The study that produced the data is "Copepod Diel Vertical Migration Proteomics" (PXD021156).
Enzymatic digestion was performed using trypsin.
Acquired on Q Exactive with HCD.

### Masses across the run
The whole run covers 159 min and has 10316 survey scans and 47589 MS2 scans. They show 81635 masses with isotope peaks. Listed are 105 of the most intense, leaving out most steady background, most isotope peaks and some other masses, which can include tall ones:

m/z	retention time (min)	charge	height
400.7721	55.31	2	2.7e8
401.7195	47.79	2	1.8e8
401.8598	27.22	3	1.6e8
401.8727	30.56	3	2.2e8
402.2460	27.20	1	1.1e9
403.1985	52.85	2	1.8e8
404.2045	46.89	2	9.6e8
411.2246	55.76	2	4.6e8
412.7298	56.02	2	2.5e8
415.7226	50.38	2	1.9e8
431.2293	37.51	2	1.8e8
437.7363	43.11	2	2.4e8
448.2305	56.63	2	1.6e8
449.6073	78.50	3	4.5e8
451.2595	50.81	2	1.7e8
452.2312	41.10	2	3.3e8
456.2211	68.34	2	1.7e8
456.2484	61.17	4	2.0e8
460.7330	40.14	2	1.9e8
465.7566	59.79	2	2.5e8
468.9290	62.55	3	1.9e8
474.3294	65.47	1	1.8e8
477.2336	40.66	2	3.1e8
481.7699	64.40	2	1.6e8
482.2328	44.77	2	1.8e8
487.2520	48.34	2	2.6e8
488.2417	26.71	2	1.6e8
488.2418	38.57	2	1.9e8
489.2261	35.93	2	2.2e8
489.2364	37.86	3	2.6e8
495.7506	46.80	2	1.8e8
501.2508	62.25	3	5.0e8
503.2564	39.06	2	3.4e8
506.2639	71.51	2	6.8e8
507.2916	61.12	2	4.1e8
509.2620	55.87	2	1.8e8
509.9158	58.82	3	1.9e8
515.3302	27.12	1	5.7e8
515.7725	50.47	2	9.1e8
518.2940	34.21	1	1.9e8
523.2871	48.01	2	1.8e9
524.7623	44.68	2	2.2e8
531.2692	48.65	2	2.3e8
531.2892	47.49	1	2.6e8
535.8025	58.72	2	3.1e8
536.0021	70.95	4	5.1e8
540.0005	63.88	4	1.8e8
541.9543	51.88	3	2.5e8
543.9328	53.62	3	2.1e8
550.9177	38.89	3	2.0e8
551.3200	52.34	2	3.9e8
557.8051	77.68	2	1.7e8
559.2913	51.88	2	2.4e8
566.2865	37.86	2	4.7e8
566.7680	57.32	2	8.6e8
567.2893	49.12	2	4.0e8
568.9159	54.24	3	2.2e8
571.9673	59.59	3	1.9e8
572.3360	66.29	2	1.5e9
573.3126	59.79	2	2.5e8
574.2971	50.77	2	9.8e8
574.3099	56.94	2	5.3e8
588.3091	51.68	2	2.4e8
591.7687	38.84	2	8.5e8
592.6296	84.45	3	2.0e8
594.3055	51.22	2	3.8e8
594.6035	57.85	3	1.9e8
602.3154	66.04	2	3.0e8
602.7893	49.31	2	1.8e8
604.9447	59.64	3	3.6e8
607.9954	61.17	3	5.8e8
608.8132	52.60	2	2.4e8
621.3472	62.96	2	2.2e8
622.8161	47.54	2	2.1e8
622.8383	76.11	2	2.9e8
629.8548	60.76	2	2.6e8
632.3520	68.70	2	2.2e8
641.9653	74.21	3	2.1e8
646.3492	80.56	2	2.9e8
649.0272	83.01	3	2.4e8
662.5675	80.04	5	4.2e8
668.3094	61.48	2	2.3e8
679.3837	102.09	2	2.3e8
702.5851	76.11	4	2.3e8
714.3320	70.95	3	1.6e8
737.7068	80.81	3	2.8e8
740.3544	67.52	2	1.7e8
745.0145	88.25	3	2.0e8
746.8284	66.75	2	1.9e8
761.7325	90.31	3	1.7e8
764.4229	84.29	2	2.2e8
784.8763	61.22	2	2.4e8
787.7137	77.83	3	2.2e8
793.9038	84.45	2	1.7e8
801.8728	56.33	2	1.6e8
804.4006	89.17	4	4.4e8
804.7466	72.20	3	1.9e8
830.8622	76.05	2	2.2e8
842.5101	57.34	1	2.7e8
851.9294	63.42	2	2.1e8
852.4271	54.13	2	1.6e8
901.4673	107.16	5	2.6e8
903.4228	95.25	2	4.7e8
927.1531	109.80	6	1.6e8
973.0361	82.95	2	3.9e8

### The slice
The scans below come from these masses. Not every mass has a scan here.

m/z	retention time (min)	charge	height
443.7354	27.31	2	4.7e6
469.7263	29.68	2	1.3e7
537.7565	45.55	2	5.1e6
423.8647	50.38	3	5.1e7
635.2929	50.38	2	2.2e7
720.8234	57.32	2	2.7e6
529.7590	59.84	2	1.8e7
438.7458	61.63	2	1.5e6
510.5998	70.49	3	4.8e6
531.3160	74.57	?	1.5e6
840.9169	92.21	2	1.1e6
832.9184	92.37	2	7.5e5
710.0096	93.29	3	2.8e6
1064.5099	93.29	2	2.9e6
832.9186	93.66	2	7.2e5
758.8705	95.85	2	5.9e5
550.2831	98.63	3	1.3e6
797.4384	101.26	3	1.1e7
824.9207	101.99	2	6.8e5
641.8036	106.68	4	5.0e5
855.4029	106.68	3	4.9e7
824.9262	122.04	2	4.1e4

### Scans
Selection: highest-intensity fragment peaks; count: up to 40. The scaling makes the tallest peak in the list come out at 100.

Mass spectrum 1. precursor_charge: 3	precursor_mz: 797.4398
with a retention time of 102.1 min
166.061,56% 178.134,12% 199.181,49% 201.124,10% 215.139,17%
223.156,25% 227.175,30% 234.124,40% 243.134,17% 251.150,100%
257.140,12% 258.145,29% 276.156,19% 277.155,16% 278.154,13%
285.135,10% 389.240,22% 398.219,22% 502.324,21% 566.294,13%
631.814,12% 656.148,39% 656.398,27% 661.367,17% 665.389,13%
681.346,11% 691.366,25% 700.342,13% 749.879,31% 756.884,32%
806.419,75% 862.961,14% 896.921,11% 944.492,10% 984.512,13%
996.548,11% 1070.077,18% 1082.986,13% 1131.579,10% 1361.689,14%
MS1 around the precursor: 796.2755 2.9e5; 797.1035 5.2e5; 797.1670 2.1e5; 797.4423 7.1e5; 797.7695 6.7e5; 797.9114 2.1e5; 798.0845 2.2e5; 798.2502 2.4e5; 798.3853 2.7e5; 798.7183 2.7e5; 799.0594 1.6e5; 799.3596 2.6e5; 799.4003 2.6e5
ID: IHFQISGKLASADIENYLLEK at M+1, 85%
Fragment annotation: a2+ 223.156, b2+ 251.150, y2-H2O+ 258.145, y2+ 276.156, y3+ 389.240, b3+ 398.219, y4+ 502.324, y5+ 665.389, b16++ 862.961, b17++ 944.492, y18++ 996.548, y19++ 1070.077

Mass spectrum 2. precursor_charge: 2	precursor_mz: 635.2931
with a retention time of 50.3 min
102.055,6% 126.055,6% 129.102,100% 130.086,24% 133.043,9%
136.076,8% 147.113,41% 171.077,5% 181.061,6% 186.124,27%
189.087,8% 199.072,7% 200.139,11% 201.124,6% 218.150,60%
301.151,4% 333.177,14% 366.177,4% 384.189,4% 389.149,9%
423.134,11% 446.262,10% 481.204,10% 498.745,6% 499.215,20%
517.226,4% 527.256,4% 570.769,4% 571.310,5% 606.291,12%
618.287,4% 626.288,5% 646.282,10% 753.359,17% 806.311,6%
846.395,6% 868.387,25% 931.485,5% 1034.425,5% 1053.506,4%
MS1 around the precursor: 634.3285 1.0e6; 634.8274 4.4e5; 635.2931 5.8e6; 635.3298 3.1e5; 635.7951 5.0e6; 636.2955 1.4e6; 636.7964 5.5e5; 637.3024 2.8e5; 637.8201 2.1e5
ID: ESGKDFC[+57.0215]LDAK, 99%
Fragment annotation: a1+ 102.055, y1-H2O+ 129.102, y1-NH3+ 130.086, imm(C(cam)) 133.043, y1+ 147.113, int. GK 186.124, a2+ 189.087, b2-H2O+ 199.072, y2-H2O+ 200.139, y2-NH3+ 201.124, y2+ 218.150, int. GKD 301.151, y3+ 333.177, b4-H2O+ 384.189, int. C[+57.0215]LD 389.149, int. DFC[+57.0215] 423.134, y4+ 446.262, y8++ 498.745, b5-H2O+ 499.215, b5+ 517.226, y9++ 527.256, y10++ 570.769, y5+ 606.291, precursor-H2O++ 626.288, b6-H2O+ 646.282, y6+ 753.359, b7-H2O+ 806.311, y7+ 868.387, b9-H2O+ 1034.425, y9+ 1053.506

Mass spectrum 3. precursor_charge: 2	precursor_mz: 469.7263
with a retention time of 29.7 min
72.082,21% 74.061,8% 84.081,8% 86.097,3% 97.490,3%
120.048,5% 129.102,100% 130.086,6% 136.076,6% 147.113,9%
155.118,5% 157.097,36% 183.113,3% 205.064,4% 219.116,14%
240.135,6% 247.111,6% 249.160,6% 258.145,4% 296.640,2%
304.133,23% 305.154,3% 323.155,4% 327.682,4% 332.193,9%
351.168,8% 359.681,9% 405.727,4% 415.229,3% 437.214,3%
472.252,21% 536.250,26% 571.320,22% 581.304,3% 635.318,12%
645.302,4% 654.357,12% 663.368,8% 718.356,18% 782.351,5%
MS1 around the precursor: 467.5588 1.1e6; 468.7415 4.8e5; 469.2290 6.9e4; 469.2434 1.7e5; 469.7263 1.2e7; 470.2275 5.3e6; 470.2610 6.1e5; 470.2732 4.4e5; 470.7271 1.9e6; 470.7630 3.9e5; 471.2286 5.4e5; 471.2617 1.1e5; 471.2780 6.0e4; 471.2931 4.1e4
ID: GVM[+15.9949]VGM[+15.9949]GQK, 99%
Fragment annotation: imm(V) 72.082, imm(K-NH3) 84.081, a2+ 129.102, y1-NH3+ 130.086, y1+ 147.113, b2+ 157.097, int. GM[+15.9949] 205.064, int. VM[+15.9949]-CO 219.116, b3-CH4SO+ 240.135, int. VM[+15.9949] 247.111, y2-NH3+ 258.145, b3+ 304.133, y3+ 332.193, y4-CH4SO+ 415.229, y5-CH4SO+ 472.252, y5+ 536.250, y6-CH4SO+ 571.320, y6+ 635.318, y7-CH4SO+ 718.356, y7+ 782.351

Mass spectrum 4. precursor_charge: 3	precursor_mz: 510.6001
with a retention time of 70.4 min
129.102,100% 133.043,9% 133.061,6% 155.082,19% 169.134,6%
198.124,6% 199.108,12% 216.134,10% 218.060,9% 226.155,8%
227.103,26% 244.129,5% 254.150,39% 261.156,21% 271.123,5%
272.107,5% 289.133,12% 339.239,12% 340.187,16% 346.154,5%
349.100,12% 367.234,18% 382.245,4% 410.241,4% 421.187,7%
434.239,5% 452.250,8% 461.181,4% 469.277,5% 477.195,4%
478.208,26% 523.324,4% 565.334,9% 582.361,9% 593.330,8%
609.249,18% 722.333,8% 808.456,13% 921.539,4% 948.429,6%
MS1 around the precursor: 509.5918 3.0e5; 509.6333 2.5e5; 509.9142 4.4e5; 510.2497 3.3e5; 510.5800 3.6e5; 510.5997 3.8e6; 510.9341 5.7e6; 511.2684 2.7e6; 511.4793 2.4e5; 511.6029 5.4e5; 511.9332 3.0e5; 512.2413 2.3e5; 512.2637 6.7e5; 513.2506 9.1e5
ID: SKPGVLPELMGC[+57.0215]KN, 98%
Fragment annotation: imm(C(cam)) 133.043, y1+ 133.061, b2-H2O+ 198.124, b2-NH3+ 199.108, b2+ 216.134, y2-NH3+ 244.129, int. PGV 254.150, y2+ 261.156, int. LPE 340.187, int. GC[+57.0215]K 346.154, int. MGC[+57.0215] 349.100, int. PGVL 367.234, int. KPGV 382.245, y3+ 421.187, b5-NH3+ 452.250, y4-NH3+ 461.181, b5+ 469.277, int. MGC[+57.0215]K 477.195, y4+ 478.208, b6-NH3+ 565.334, b6+ 582.361, int. PGVLPE 593.330, y5+ 609.249, y6+ 722.333, b8+ 808.456, b9+ 921.539, y8+ 948.429

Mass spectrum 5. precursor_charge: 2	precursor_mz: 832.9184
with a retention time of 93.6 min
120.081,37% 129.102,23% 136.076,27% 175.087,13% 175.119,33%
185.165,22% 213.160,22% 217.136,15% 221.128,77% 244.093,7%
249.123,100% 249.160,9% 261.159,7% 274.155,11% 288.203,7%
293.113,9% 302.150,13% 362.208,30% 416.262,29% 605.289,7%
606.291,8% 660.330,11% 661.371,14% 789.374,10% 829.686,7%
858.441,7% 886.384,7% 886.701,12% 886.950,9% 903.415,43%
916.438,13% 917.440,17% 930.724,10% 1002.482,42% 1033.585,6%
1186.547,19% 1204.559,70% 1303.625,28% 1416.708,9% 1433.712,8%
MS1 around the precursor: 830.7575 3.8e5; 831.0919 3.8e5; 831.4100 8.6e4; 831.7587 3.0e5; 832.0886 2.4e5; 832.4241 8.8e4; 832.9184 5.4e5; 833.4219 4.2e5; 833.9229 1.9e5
ID: TFLVW[+15.9949]VNEEDQIR, 45%; alternatively TFLVW[+15.9949]VNEEDQLR, 45%
Fragment annotation (first sequence): imm(F) 120.081, y1+ 175.119, int. LV-CO 185.165, int. LV 213.160, a2+ 221.128, int. NE 244.093, b2+ 249.123, int. FL 261.159, int. VW[+15.9949]-CO 274.155, y2+ 288.203, int. VW[+15.9949] 302.150, b3+ 362.208, y3+ 416.262, y5+ 660.330, y6+ 789.374, y7-NH3+ 886.384, y7+ 903.415, y8+ 1002.482, y9-H2O+ 1186.547, y9+ 1204.559, y10+ 1303.625, y11+ 1416.708

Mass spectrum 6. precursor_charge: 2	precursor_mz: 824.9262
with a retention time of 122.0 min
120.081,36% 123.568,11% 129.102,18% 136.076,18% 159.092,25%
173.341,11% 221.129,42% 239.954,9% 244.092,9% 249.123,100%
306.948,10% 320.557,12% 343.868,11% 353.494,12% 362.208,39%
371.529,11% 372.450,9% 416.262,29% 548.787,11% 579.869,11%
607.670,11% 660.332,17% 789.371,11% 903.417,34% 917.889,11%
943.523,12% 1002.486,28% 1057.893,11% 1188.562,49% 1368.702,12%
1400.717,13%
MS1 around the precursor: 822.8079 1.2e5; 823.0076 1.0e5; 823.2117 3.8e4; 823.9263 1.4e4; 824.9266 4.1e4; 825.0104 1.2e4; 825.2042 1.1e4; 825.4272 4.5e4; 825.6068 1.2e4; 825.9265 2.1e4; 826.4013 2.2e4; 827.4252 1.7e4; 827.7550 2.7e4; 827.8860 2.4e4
ID: TFLVWVNEEDQIR, 45%; alternatively TFLVWVNEEDQLR, 45%
Fragment annotation (first sequence): imm(F) 120.081, imm(W) 159.092, a2+ 221.129, int. NE 244.092, b2+ 249.123, b3+ 362.208, y3+ 416.262, y5+ 660.332, y6+ 789.371, y7+ 903.417, y8+ 1002.486, y9+ 1188.562, y11+ 1400.717

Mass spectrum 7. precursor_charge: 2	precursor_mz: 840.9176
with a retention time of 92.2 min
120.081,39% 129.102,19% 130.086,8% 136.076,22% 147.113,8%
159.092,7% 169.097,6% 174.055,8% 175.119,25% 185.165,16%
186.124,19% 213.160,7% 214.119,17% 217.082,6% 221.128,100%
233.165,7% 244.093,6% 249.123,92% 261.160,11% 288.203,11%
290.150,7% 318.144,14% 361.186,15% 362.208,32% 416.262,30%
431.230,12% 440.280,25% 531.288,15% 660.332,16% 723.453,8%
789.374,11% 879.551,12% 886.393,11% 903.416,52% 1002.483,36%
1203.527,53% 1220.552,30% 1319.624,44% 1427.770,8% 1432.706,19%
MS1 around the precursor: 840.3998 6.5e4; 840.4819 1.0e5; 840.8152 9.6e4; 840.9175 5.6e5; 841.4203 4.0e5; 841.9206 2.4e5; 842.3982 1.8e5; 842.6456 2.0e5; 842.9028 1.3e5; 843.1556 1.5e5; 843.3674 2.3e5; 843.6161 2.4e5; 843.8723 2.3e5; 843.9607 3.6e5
ID: TFLVW[+31.9898]VNEEDQIR, 45%; alternatively TFLVW[+31.9898]VNEEDQLR, 45%
Fragment annotation (first sequence): imm(F) 120.081, imm(W) 159.092, y1+ 175.119, int. LV-CO 185.165, int. VN-CO 186.124, int. LV 213.160, int. VN 214.119, a2+ 221.128, int. FL-CO 233.165, int. NE 244.093, b2+ 249.123, int. FL 261.160, y2+ 288.203, int. VW[+31.9898]-CO 290.150, int. VW[+31.9898] 318.144, b3+ 362.208, y3+ 416.262, int. LVW[+31.9898] 431.230, y4+ 531.288, y5+ 660.332, y6+ 789.374, y7-NH3+ 886.393, y7+ 903.416, y8+ 1002.483, y9-NH3+ 1203.527, y9+ 1220.552, y10+ 1319.624, y11+ 1432.706

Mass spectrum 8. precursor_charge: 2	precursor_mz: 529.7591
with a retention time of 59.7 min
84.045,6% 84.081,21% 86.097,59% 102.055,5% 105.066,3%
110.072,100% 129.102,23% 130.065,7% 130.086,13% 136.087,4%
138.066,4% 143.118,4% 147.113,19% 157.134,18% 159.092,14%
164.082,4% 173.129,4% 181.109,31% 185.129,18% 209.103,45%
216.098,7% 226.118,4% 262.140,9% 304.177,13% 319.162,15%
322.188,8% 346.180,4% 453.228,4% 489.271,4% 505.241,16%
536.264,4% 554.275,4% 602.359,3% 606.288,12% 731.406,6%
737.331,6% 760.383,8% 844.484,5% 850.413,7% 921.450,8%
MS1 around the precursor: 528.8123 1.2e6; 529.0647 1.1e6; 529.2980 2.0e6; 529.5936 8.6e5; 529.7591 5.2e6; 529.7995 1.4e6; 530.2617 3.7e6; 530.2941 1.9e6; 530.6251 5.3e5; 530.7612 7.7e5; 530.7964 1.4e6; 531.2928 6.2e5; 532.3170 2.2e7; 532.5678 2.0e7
ID: HALMTWGDK, 99%
Fragment annotation: imm(K-NH3) 84.081, imm(L/I) 86.097, imm(H) 110.072, y1-H2O+ 129.102, y1-NH3+ 130.086, y1+ 147.113, int. AL-CO 157.134, imm(W) 159.092, a2+ 181.109, int. AL 185.129, b2+ 209.103, y2+ 262.140, b3-H2O+ 304.177, y3+ 319.162, b3+ 322.188, int. LMT 346.180, b4+ 453.228, y4+ 505.241, b5-H2O+ 536.264, b5+ 554.275, y5+ 606.288, y6+ 737.331, y7+ 850.413, y8+ 921.450

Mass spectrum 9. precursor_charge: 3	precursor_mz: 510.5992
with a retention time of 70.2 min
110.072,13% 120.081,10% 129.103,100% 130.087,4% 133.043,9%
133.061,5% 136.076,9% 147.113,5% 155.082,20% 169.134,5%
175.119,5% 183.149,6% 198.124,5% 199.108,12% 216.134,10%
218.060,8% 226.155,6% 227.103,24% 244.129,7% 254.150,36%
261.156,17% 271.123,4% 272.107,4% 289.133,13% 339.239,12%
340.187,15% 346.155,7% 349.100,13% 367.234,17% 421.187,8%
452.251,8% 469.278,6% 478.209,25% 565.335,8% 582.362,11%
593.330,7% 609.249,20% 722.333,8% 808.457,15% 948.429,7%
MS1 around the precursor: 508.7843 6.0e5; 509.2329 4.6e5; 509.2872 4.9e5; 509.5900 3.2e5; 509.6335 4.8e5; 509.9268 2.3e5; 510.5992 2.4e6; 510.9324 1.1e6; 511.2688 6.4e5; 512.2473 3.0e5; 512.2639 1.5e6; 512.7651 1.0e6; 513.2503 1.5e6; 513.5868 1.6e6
The same precursor as scan 4 and at about the same time. The peaks in common include scan 4's b8+, y1+, y2+, y3+, y4+, y5+, y6+ and y8+.
ID: SKPGVLPELMGC[+57.0215]KN, 98%
Fragment annotation: imm(C(cam)) 133.043, y1+ 133.061, b2-H2O+ 198.124, b2-NH3+ 199.108, b2+ 216.134, y2-NH3+ 244.129, int. PGV 254.150, y2+ 261.156, int. LPE 340.187, int. GC[+57.0215]K 346.155, int. MGC[+57.0215] 349.100, int. PGVL 367.234, y3+ 421.187, b5-NH3+ 452.251, b5+ 469.278, y4+ 478.209, b6-NH3+ 565.335, b6+ 582.362, int. PGVLPE 593.330, y5+ 609.249, y6+ 722.333, b8+ 808.457, y8+ 948.429

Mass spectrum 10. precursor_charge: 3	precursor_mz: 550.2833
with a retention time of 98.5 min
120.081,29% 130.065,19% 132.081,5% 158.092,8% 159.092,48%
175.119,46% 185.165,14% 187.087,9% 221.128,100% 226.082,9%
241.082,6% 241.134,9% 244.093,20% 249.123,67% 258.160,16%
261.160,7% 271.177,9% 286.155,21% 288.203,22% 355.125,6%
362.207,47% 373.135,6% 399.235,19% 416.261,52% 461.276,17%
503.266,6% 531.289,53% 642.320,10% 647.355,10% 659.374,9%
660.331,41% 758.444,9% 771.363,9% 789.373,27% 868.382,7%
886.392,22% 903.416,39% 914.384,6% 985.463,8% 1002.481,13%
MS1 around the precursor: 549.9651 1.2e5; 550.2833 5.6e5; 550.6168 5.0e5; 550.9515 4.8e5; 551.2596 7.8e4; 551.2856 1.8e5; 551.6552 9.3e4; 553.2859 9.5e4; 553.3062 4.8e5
ID: TFLVWVNEEDQIR, 50%; alternatively TFLVWVNEEDQLR, 50%
Fragment annotation (first sequence): imm(F) 120.081, y1-NH3+ 158.092, imm(W) 159.092, y1+ 175.119, a2+ 221.128, int. NE-H2O 226.082, int. NE 244.093, b2+ 249.123, int. VW-CO 258.160, int. FL 261.160, y2-NH3+ 271.177, int. VW 286.155, y2+ 288.203, int. NEE-H2O 355.125, b3+ 362.207, int. NEE 373.135, y3-NH3+ 399.235, y3+ 416.261, b4+ 461.276, y4+ 531.289, y5-H2O+ 642.320, b5+ 647.355, y5+ 660.331, y6-H2O+ 771.363, y6+ 789.373, y7-NH3+ 886.392, y7+ 903.416, y8-NH3+ 985.463, y8+ 1002.481

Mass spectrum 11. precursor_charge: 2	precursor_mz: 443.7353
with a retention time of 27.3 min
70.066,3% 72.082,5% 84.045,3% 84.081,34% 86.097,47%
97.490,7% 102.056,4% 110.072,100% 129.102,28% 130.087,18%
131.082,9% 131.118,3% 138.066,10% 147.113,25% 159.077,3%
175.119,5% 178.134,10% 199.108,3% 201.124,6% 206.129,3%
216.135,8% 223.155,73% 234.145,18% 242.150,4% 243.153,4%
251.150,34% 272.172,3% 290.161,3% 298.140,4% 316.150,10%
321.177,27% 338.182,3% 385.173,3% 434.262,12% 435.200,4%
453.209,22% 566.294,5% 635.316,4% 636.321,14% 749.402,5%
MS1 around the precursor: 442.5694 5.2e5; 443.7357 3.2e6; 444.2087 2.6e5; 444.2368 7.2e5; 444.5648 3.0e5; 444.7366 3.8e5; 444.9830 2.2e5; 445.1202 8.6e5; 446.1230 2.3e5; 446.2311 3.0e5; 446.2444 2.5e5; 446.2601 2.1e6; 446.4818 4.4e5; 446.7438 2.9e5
ID: HLSIDSSK, 65%; alternatively HLSDISSK, 35%
Fragment annotation (first sequence): imm(K-NH3) 84.081, imm(L/I) 86.097, imm(H) 110.072, y1-H2O+ 129.102, y1-NH3+ 130.087, y1+ 147.113, int. LS 201.124, y2-H2O+ 216.135, a2+ 223.155, y2+ 234.145, b2+ 251.150, int. SID-H2O 298.140, int. SID 316.150, y3+ 321.177, b3+ 338.182, b5+ 566.294, b6-H2O+ 635.316, y6+ 636.321, y7+ 749.402

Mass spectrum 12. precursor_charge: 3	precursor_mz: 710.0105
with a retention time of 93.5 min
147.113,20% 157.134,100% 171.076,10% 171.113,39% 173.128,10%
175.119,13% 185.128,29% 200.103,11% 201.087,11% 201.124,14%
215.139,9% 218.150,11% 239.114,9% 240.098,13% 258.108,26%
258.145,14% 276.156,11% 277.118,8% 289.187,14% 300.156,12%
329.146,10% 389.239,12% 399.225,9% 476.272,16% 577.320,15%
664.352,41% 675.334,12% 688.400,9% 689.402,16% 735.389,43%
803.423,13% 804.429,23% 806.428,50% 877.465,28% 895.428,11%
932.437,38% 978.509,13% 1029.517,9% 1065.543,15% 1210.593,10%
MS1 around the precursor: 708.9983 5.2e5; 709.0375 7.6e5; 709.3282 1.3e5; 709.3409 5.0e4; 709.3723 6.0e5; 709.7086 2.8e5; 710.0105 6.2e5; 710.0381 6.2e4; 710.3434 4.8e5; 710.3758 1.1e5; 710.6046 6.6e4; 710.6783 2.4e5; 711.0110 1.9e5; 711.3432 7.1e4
ID: VALDFEQEM[+15.9949]ATAAASTSLEK, 99%
Fragment annotation: y1+ 147.113, int. AL-CO 157.134, b2+ 171.113, int. SL-CO 173.128, int. AL 185.128, int. SL 201.124, int. EQ-H2O 240.098, int. EQ 258.108, y2-H2O+ 258.145, y2+ 276.156, int. FE 277.118, int. ALD 300.156, y3+ 389.239, b4+ 399.225, y4+ 476.272, y5+ 577.320, y6+ 664.352, b6+ 675.334, y7+ 735.389, y8+ 806.428, y9+ 877.465, b8+ 932.437, y10+ 978.509

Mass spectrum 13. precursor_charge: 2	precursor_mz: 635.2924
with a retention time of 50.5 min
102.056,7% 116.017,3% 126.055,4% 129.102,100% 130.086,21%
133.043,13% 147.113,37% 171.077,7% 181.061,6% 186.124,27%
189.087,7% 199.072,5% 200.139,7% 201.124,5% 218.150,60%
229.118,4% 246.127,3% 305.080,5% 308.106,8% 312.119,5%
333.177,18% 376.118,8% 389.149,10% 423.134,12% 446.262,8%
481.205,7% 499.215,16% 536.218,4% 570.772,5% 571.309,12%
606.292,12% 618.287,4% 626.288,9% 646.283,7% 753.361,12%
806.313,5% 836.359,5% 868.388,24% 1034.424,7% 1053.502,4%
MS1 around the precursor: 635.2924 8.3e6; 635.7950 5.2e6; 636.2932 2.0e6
Same precursor as scan 2 and at about the same time. Shared peaks include that scan's y2+, y3+, y4+, y5+, y6+, y7+, y9+ and y10++.
ID: ESGKDFC[+57.0215]LDAK, 99%
Fragment annotation: a1+ 102.056, y1-H2O+ 129.102, y1-NH3+ 130.086, imm(C(cam)) 133.043, y1+ 147.113, int. GK 186.124, a2+ 189.087, b2-H2O+ 199.072, y2-H2O+ 200.139, y2-NH3+ 201.124, y2+ 218.150, int. LD 229.118, int. FC[+57.0215] 308.106, y3+ 333.177, int. C[+57.0215]LD 389.149, int. DFC[+57.0215] 423.134, y4+ 446.262, b5-H2O+ 499.215, int. DFC[+57.0215]L 536.218, y10++ 570.772, y5+ 606.292, precursor-H2O++ 626.288, b6-H2O+ 646.283, y6+ 753.361, b7-H2O+ 806.313, y7+ 868.388, b9-H2O+ 1034.424, y9+ 1053.502

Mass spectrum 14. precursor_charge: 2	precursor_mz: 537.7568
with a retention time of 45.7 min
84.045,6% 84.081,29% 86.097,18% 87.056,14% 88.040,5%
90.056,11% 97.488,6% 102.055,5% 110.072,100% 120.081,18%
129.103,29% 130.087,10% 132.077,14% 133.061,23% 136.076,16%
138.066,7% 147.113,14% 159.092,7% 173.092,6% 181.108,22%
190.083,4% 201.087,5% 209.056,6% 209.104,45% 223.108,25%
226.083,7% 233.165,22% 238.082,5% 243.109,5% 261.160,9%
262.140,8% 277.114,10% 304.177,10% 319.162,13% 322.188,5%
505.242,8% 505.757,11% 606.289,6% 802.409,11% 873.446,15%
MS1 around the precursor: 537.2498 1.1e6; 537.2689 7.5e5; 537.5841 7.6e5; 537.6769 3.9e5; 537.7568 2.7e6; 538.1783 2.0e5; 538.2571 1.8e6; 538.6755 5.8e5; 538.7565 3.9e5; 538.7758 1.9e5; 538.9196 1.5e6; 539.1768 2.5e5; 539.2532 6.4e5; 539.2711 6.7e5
Relative to scan 8, the neutral mass is about 16.00 Da heavier. The peaks in common include scan 8's b2+, b3+, y1+, y2+, y3+, y4+ and y5+.
ID: HALM[+15.9949]TWGDK, 99%
Fragment annotation: imm(K-NH3) 84.081, imm(L/I) 86.097, imm(D) 88.040, imm(H) 110.072, y1-H2O+ 129.103, y1-NH3+ 130.087, y1+ 147.113, imm(W) 159.092, a2+ 181.108, b2+ 209.104, y2+ 262.140, b3-H2O+ 304.177, y3+ 319.162, b3+ 322.188, y4+ 505.242, precursor-CH4SO++ 505.757, y5+ 606.289, y7-CH4SO+ 802.409, y8-CH4SO+ 873.446

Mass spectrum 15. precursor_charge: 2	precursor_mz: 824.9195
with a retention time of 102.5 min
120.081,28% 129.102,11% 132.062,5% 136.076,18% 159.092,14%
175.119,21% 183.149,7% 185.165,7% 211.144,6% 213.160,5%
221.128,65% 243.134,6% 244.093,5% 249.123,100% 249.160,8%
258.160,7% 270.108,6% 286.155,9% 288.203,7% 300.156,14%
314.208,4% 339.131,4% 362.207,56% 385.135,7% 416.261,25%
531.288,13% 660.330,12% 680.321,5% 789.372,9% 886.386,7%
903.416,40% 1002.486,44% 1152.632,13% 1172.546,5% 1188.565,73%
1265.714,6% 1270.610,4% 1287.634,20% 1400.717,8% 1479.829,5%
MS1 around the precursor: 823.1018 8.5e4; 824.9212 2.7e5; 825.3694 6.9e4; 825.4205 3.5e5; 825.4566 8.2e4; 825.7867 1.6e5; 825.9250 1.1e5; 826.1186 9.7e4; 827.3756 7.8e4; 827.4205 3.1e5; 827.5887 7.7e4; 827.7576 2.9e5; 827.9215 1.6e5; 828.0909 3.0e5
ID: TFLVWVNEEDQIR, 50%; alternatively TFLVWVNEEDQLR, 50%
Fragment annotation (first sequence): imm(F) 120.081, imm(W) 159.092, y1+ 175.119, int. LV-CO 185.165, int. LV 213.160, a2+ 221.128, int. NE 244.093, b2+ 249.123, int. VW-CO 258.160, int. VW 286.155, y2+ 288.203, b3+ 362.207, y3+ 416.261, y4+ 531.288, y5+ 660.330, y6+ 789.372, y7-NH3+ 886.386, y7+ 903.416, y8+ 1002.486, y9+ 1188.565, y10-NH3+ 1270.610, y10+ 1287.634, y11+ 1400.717

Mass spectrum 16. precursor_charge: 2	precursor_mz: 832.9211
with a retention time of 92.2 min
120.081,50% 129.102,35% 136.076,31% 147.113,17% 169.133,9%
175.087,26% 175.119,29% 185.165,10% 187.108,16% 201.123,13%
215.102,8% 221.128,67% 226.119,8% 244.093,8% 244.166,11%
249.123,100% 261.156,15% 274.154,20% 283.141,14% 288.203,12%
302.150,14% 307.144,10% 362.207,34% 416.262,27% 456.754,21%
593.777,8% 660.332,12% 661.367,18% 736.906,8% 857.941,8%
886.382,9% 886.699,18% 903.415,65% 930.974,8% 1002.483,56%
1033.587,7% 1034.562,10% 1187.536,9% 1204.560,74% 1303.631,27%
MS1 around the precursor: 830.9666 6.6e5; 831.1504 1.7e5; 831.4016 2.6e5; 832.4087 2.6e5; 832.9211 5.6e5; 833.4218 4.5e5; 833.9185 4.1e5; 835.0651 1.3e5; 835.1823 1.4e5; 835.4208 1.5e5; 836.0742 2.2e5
ID: TFLVW[+15.9949]VNEEDQIR, 45%; alternatively TFLVW[+15.9949]VNEEDQLR, 45%
Fragment annotation (first sequence): imm(F) 120.081, y1+ 175.119, a2+ 221.128, int. NE 244.093, b2+ 249.123, int. VW[+15.9949]-CO 274.154, y2+ 288.203, int. VW[+15.9949] 302.150, b3+ 362.207, y3+ 416.262, y9-H2O++ 593.777, y5+ 660.332, y7-NH3+ 886.382, y7+ 903.415, y8+ 1002.483, y9-NH3+ 1187.536, y9+ 1204.560, y10+ 1303.631

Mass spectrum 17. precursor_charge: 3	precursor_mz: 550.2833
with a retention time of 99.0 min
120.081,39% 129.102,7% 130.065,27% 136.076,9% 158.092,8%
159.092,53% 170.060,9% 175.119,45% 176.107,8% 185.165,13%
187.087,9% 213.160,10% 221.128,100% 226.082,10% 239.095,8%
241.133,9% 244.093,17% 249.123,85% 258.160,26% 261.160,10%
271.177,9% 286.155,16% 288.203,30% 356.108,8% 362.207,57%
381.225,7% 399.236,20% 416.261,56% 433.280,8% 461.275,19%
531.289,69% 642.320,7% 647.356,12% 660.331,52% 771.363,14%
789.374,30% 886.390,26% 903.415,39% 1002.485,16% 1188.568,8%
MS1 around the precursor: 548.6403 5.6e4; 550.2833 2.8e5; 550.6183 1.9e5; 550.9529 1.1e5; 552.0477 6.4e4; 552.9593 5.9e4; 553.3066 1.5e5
ID: TFLVWVNEEDQIR, 50%; alternatively TFLVWVNEEDQLR, 50%
Fragment annotation (first sequence): imm(F) 120.081, y1-NH3+ 158.092, imm(W) 159.092, y1+ 175.119, int. LV-CO 185.165, int. LV 213.160, a2+ 221.128, int. NE-H2O 226.082, int. NE 244.093, b2+ 249.123, int. VW-CO 258.160, int. FL 261.160, y2-NH3+ 271.177, int. VW 286.155, y2+ 288.203, b3+ 362.207, y3-NH3+ 399.236, y3+ 416.261, a4+ 433.280, b4+ 461.275, y4+ 531.289, y5-H2O+ 642.320, b5+ 647.356, y5+ 660.331, y6-H2O+ 771.363, y6+ 789.374, y7-NH3+ 886.390, y7+ 903.415, y8+ 1002.485, y9+ 1188.568

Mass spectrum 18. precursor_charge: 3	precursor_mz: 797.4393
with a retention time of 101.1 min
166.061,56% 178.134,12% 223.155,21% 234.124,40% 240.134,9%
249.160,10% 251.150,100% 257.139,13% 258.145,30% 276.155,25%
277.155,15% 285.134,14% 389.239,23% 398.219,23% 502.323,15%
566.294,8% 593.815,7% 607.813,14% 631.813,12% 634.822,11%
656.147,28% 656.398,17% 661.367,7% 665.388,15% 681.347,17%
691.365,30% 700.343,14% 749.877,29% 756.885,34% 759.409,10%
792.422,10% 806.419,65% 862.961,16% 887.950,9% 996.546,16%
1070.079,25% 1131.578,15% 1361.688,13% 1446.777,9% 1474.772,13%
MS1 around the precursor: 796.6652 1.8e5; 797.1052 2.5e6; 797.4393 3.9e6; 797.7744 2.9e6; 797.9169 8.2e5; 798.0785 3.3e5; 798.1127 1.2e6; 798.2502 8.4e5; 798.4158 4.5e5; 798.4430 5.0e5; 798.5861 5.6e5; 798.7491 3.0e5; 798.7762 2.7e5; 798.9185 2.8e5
ID: IHFQISGKLASADIENYLLEK at M+1, 90%
Fragment annotation: a2+ 223.155, b2+ 251.150, y2-H2O+ 258.145, y2+ 276.155, y3+ 389.239, b3+ 398.219, y4+ 502.323, y5+ 665.388, y19++ 1070.079

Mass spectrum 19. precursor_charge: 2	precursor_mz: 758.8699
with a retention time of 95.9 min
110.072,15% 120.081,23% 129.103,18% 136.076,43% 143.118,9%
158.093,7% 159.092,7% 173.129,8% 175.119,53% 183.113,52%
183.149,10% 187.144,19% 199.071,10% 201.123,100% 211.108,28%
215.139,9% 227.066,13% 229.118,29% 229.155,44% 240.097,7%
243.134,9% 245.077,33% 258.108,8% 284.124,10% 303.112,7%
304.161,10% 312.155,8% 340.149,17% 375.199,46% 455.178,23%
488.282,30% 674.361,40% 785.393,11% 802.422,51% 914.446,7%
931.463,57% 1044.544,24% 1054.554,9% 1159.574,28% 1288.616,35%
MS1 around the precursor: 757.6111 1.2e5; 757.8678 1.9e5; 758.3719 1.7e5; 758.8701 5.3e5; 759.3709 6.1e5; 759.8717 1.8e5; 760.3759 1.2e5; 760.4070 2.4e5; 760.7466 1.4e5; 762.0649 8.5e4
ID: unassigned

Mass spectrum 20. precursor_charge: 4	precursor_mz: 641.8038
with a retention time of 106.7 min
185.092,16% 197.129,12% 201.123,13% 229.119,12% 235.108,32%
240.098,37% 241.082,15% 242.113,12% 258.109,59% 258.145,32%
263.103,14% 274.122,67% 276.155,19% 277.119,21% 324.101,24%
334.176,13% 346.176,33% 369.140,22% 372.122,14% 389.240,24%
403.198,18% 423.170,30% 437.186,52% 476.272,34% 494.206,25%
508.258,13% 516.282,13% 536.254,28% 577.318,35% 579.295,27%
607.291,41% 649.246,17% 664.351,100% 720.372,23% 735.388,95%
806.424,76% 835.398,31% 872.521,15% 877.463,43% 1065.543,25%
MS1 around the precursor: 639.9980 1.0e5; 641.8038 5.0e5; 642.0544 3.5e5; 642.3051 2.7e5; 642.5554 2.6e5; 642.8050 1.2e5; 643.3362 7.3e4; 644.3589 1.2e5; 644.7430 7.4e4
Against scan 12, this peptide measures about 436.18 Da heavier. Recurring here: that scan's y2+, y3+, y4+, y5+, y6+, y7+, y8+ and y9+. Moved by the same mass: that scan's b2+ to 607.291 (b5+ here), b4+ to 835.398 (b7+ here).
ID: LC[+57.0215]YVALDFEQEM[+15.9949]ATAAASTSLEK, 99%
Fragment annotation: int. SL 201.123, int. LD 229.119, int. DF-CO 235.108, int. EQ-H2O 240.098, int. EQ 258.109, y2-H2O+ 258.145, int. DF 263.103, b2+ 274.122, y2+ 276.155, int. FE 277.119, int. C[+57.0215]Y 324.101, int. YVA 334.176, y3+ 389.240, int. C[+57.0215]YV 423.170, b3+ 437.186, y4+ 476.272, int. C[+57.0215]YVA 494.206, a4+ 508.258, b4+ 536.254, y5+ 577.318, a5+ 579.295, b5+ 607.291, y6+ 664.351, b6+ 720.372, y7+ 735.388, y8+ 806.424, b7+ 835.398, y9+ 877.463

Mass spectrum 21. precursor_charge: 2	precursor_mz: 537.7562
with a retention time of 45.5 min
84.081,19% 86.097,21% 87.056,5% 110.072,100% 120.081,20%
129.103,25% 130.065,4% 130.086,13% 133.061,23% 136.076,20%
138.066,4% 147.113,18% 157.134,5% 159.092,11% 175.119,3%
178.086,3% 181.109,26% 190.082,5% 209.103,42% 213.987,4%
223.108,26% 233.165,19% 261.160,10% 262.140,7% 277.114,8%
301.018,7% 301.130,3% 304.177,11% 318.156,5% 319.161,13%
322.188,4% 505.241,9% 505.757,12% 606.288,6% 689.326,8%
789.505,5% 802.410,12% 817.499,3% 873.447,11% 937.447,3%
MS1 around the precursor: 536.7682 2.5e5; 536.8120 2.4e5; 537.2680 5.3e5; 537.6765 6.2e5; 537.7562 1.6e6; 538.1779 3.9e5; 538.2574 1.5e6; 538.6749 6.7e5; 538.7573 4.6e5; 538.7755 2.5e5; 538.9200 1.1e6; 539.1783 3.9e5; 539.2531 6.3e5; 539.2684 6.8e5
Same precursor as scan 14 and at about the same time. Shared peaks include that scan's b2+, b3+, y1+, y2+, y3+, y4+ and y5+.
ID: HALM[+15.9949]TWGDK, 99%
Fragment annotation: imm(K-NH3) 84.081, imm(L/I) 86.097, imm(H) 110.072, y1-H2O+ 129.103, y1-NH3+ 130.086, y1+ 147.113, imm(W) 159.092, a2+ 181.109, b2+ 209.103, y2+ 262.140, b3-H2O+ 304.177, y3+ 319.161, b3+ 322.188, y4+ 505.241, precursor-CH4SO++ 505.757, y5+ 606.288, y6-CH4SO+ 689.326, y7-CH4SO+ 802.410, y8-CH4SO+ 873.447, y8+ 937.447

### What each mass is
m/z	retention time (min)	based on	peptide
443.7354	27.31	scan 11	HLSIDSSK (uncertain)
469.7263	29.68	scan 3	GVM[+15.9949]VGM[+15.9949]GQK
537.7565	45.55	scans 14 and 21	HALM[+15.9949]TWGDK
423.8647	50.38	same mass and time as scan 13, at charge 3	ESGKDFC[+57.0215]LDAK
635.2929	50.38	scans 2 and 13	ESGKDFC[+57.0215]LDAK
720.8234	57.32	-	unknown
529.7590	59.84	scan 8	HALMTWGDK
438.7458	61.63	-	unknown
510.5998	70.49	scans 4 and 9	SKPGVLPELMGC[+57.0215]KN
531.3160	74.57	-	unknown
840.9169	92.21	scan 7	TFLVW[+31.9898]VNEEDQIR (I or L uncertain)
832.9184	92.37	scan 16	TFLVW[+15.9949]VNEEDQIR (I or L uncertain)
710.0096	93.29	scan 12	VALDFEQEM[+15.9949]ATAAASTSLEK
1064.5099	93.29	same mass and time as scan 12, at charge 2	VALDFEQEM[+15.9949]ATAAASTSLEK
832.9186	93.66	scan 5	TFLVW[+15.9949]VNEEDQIR (I or L uncertain)
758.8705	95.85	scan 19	unknown
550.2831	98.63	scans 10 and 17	TFLVWVNEEDQIR (I or L uncertain)
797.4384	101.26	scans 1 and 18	IHFQISGKLASADIENYLLEK at M+1
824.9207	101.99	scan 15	TFLVWVNEEDQIR (I or L uncertain)
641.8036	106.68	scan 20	LC[+57.0215]YVALDFEQEM[+15.9949]ATAAASTSLEK
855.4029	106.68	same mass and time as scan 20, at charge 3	LC[+57.0215]YVALDFEQEM[+15.9949]ATAAASTSLEK
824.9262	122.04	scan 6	TFLVWVNEEDQIR (I or L uncertain)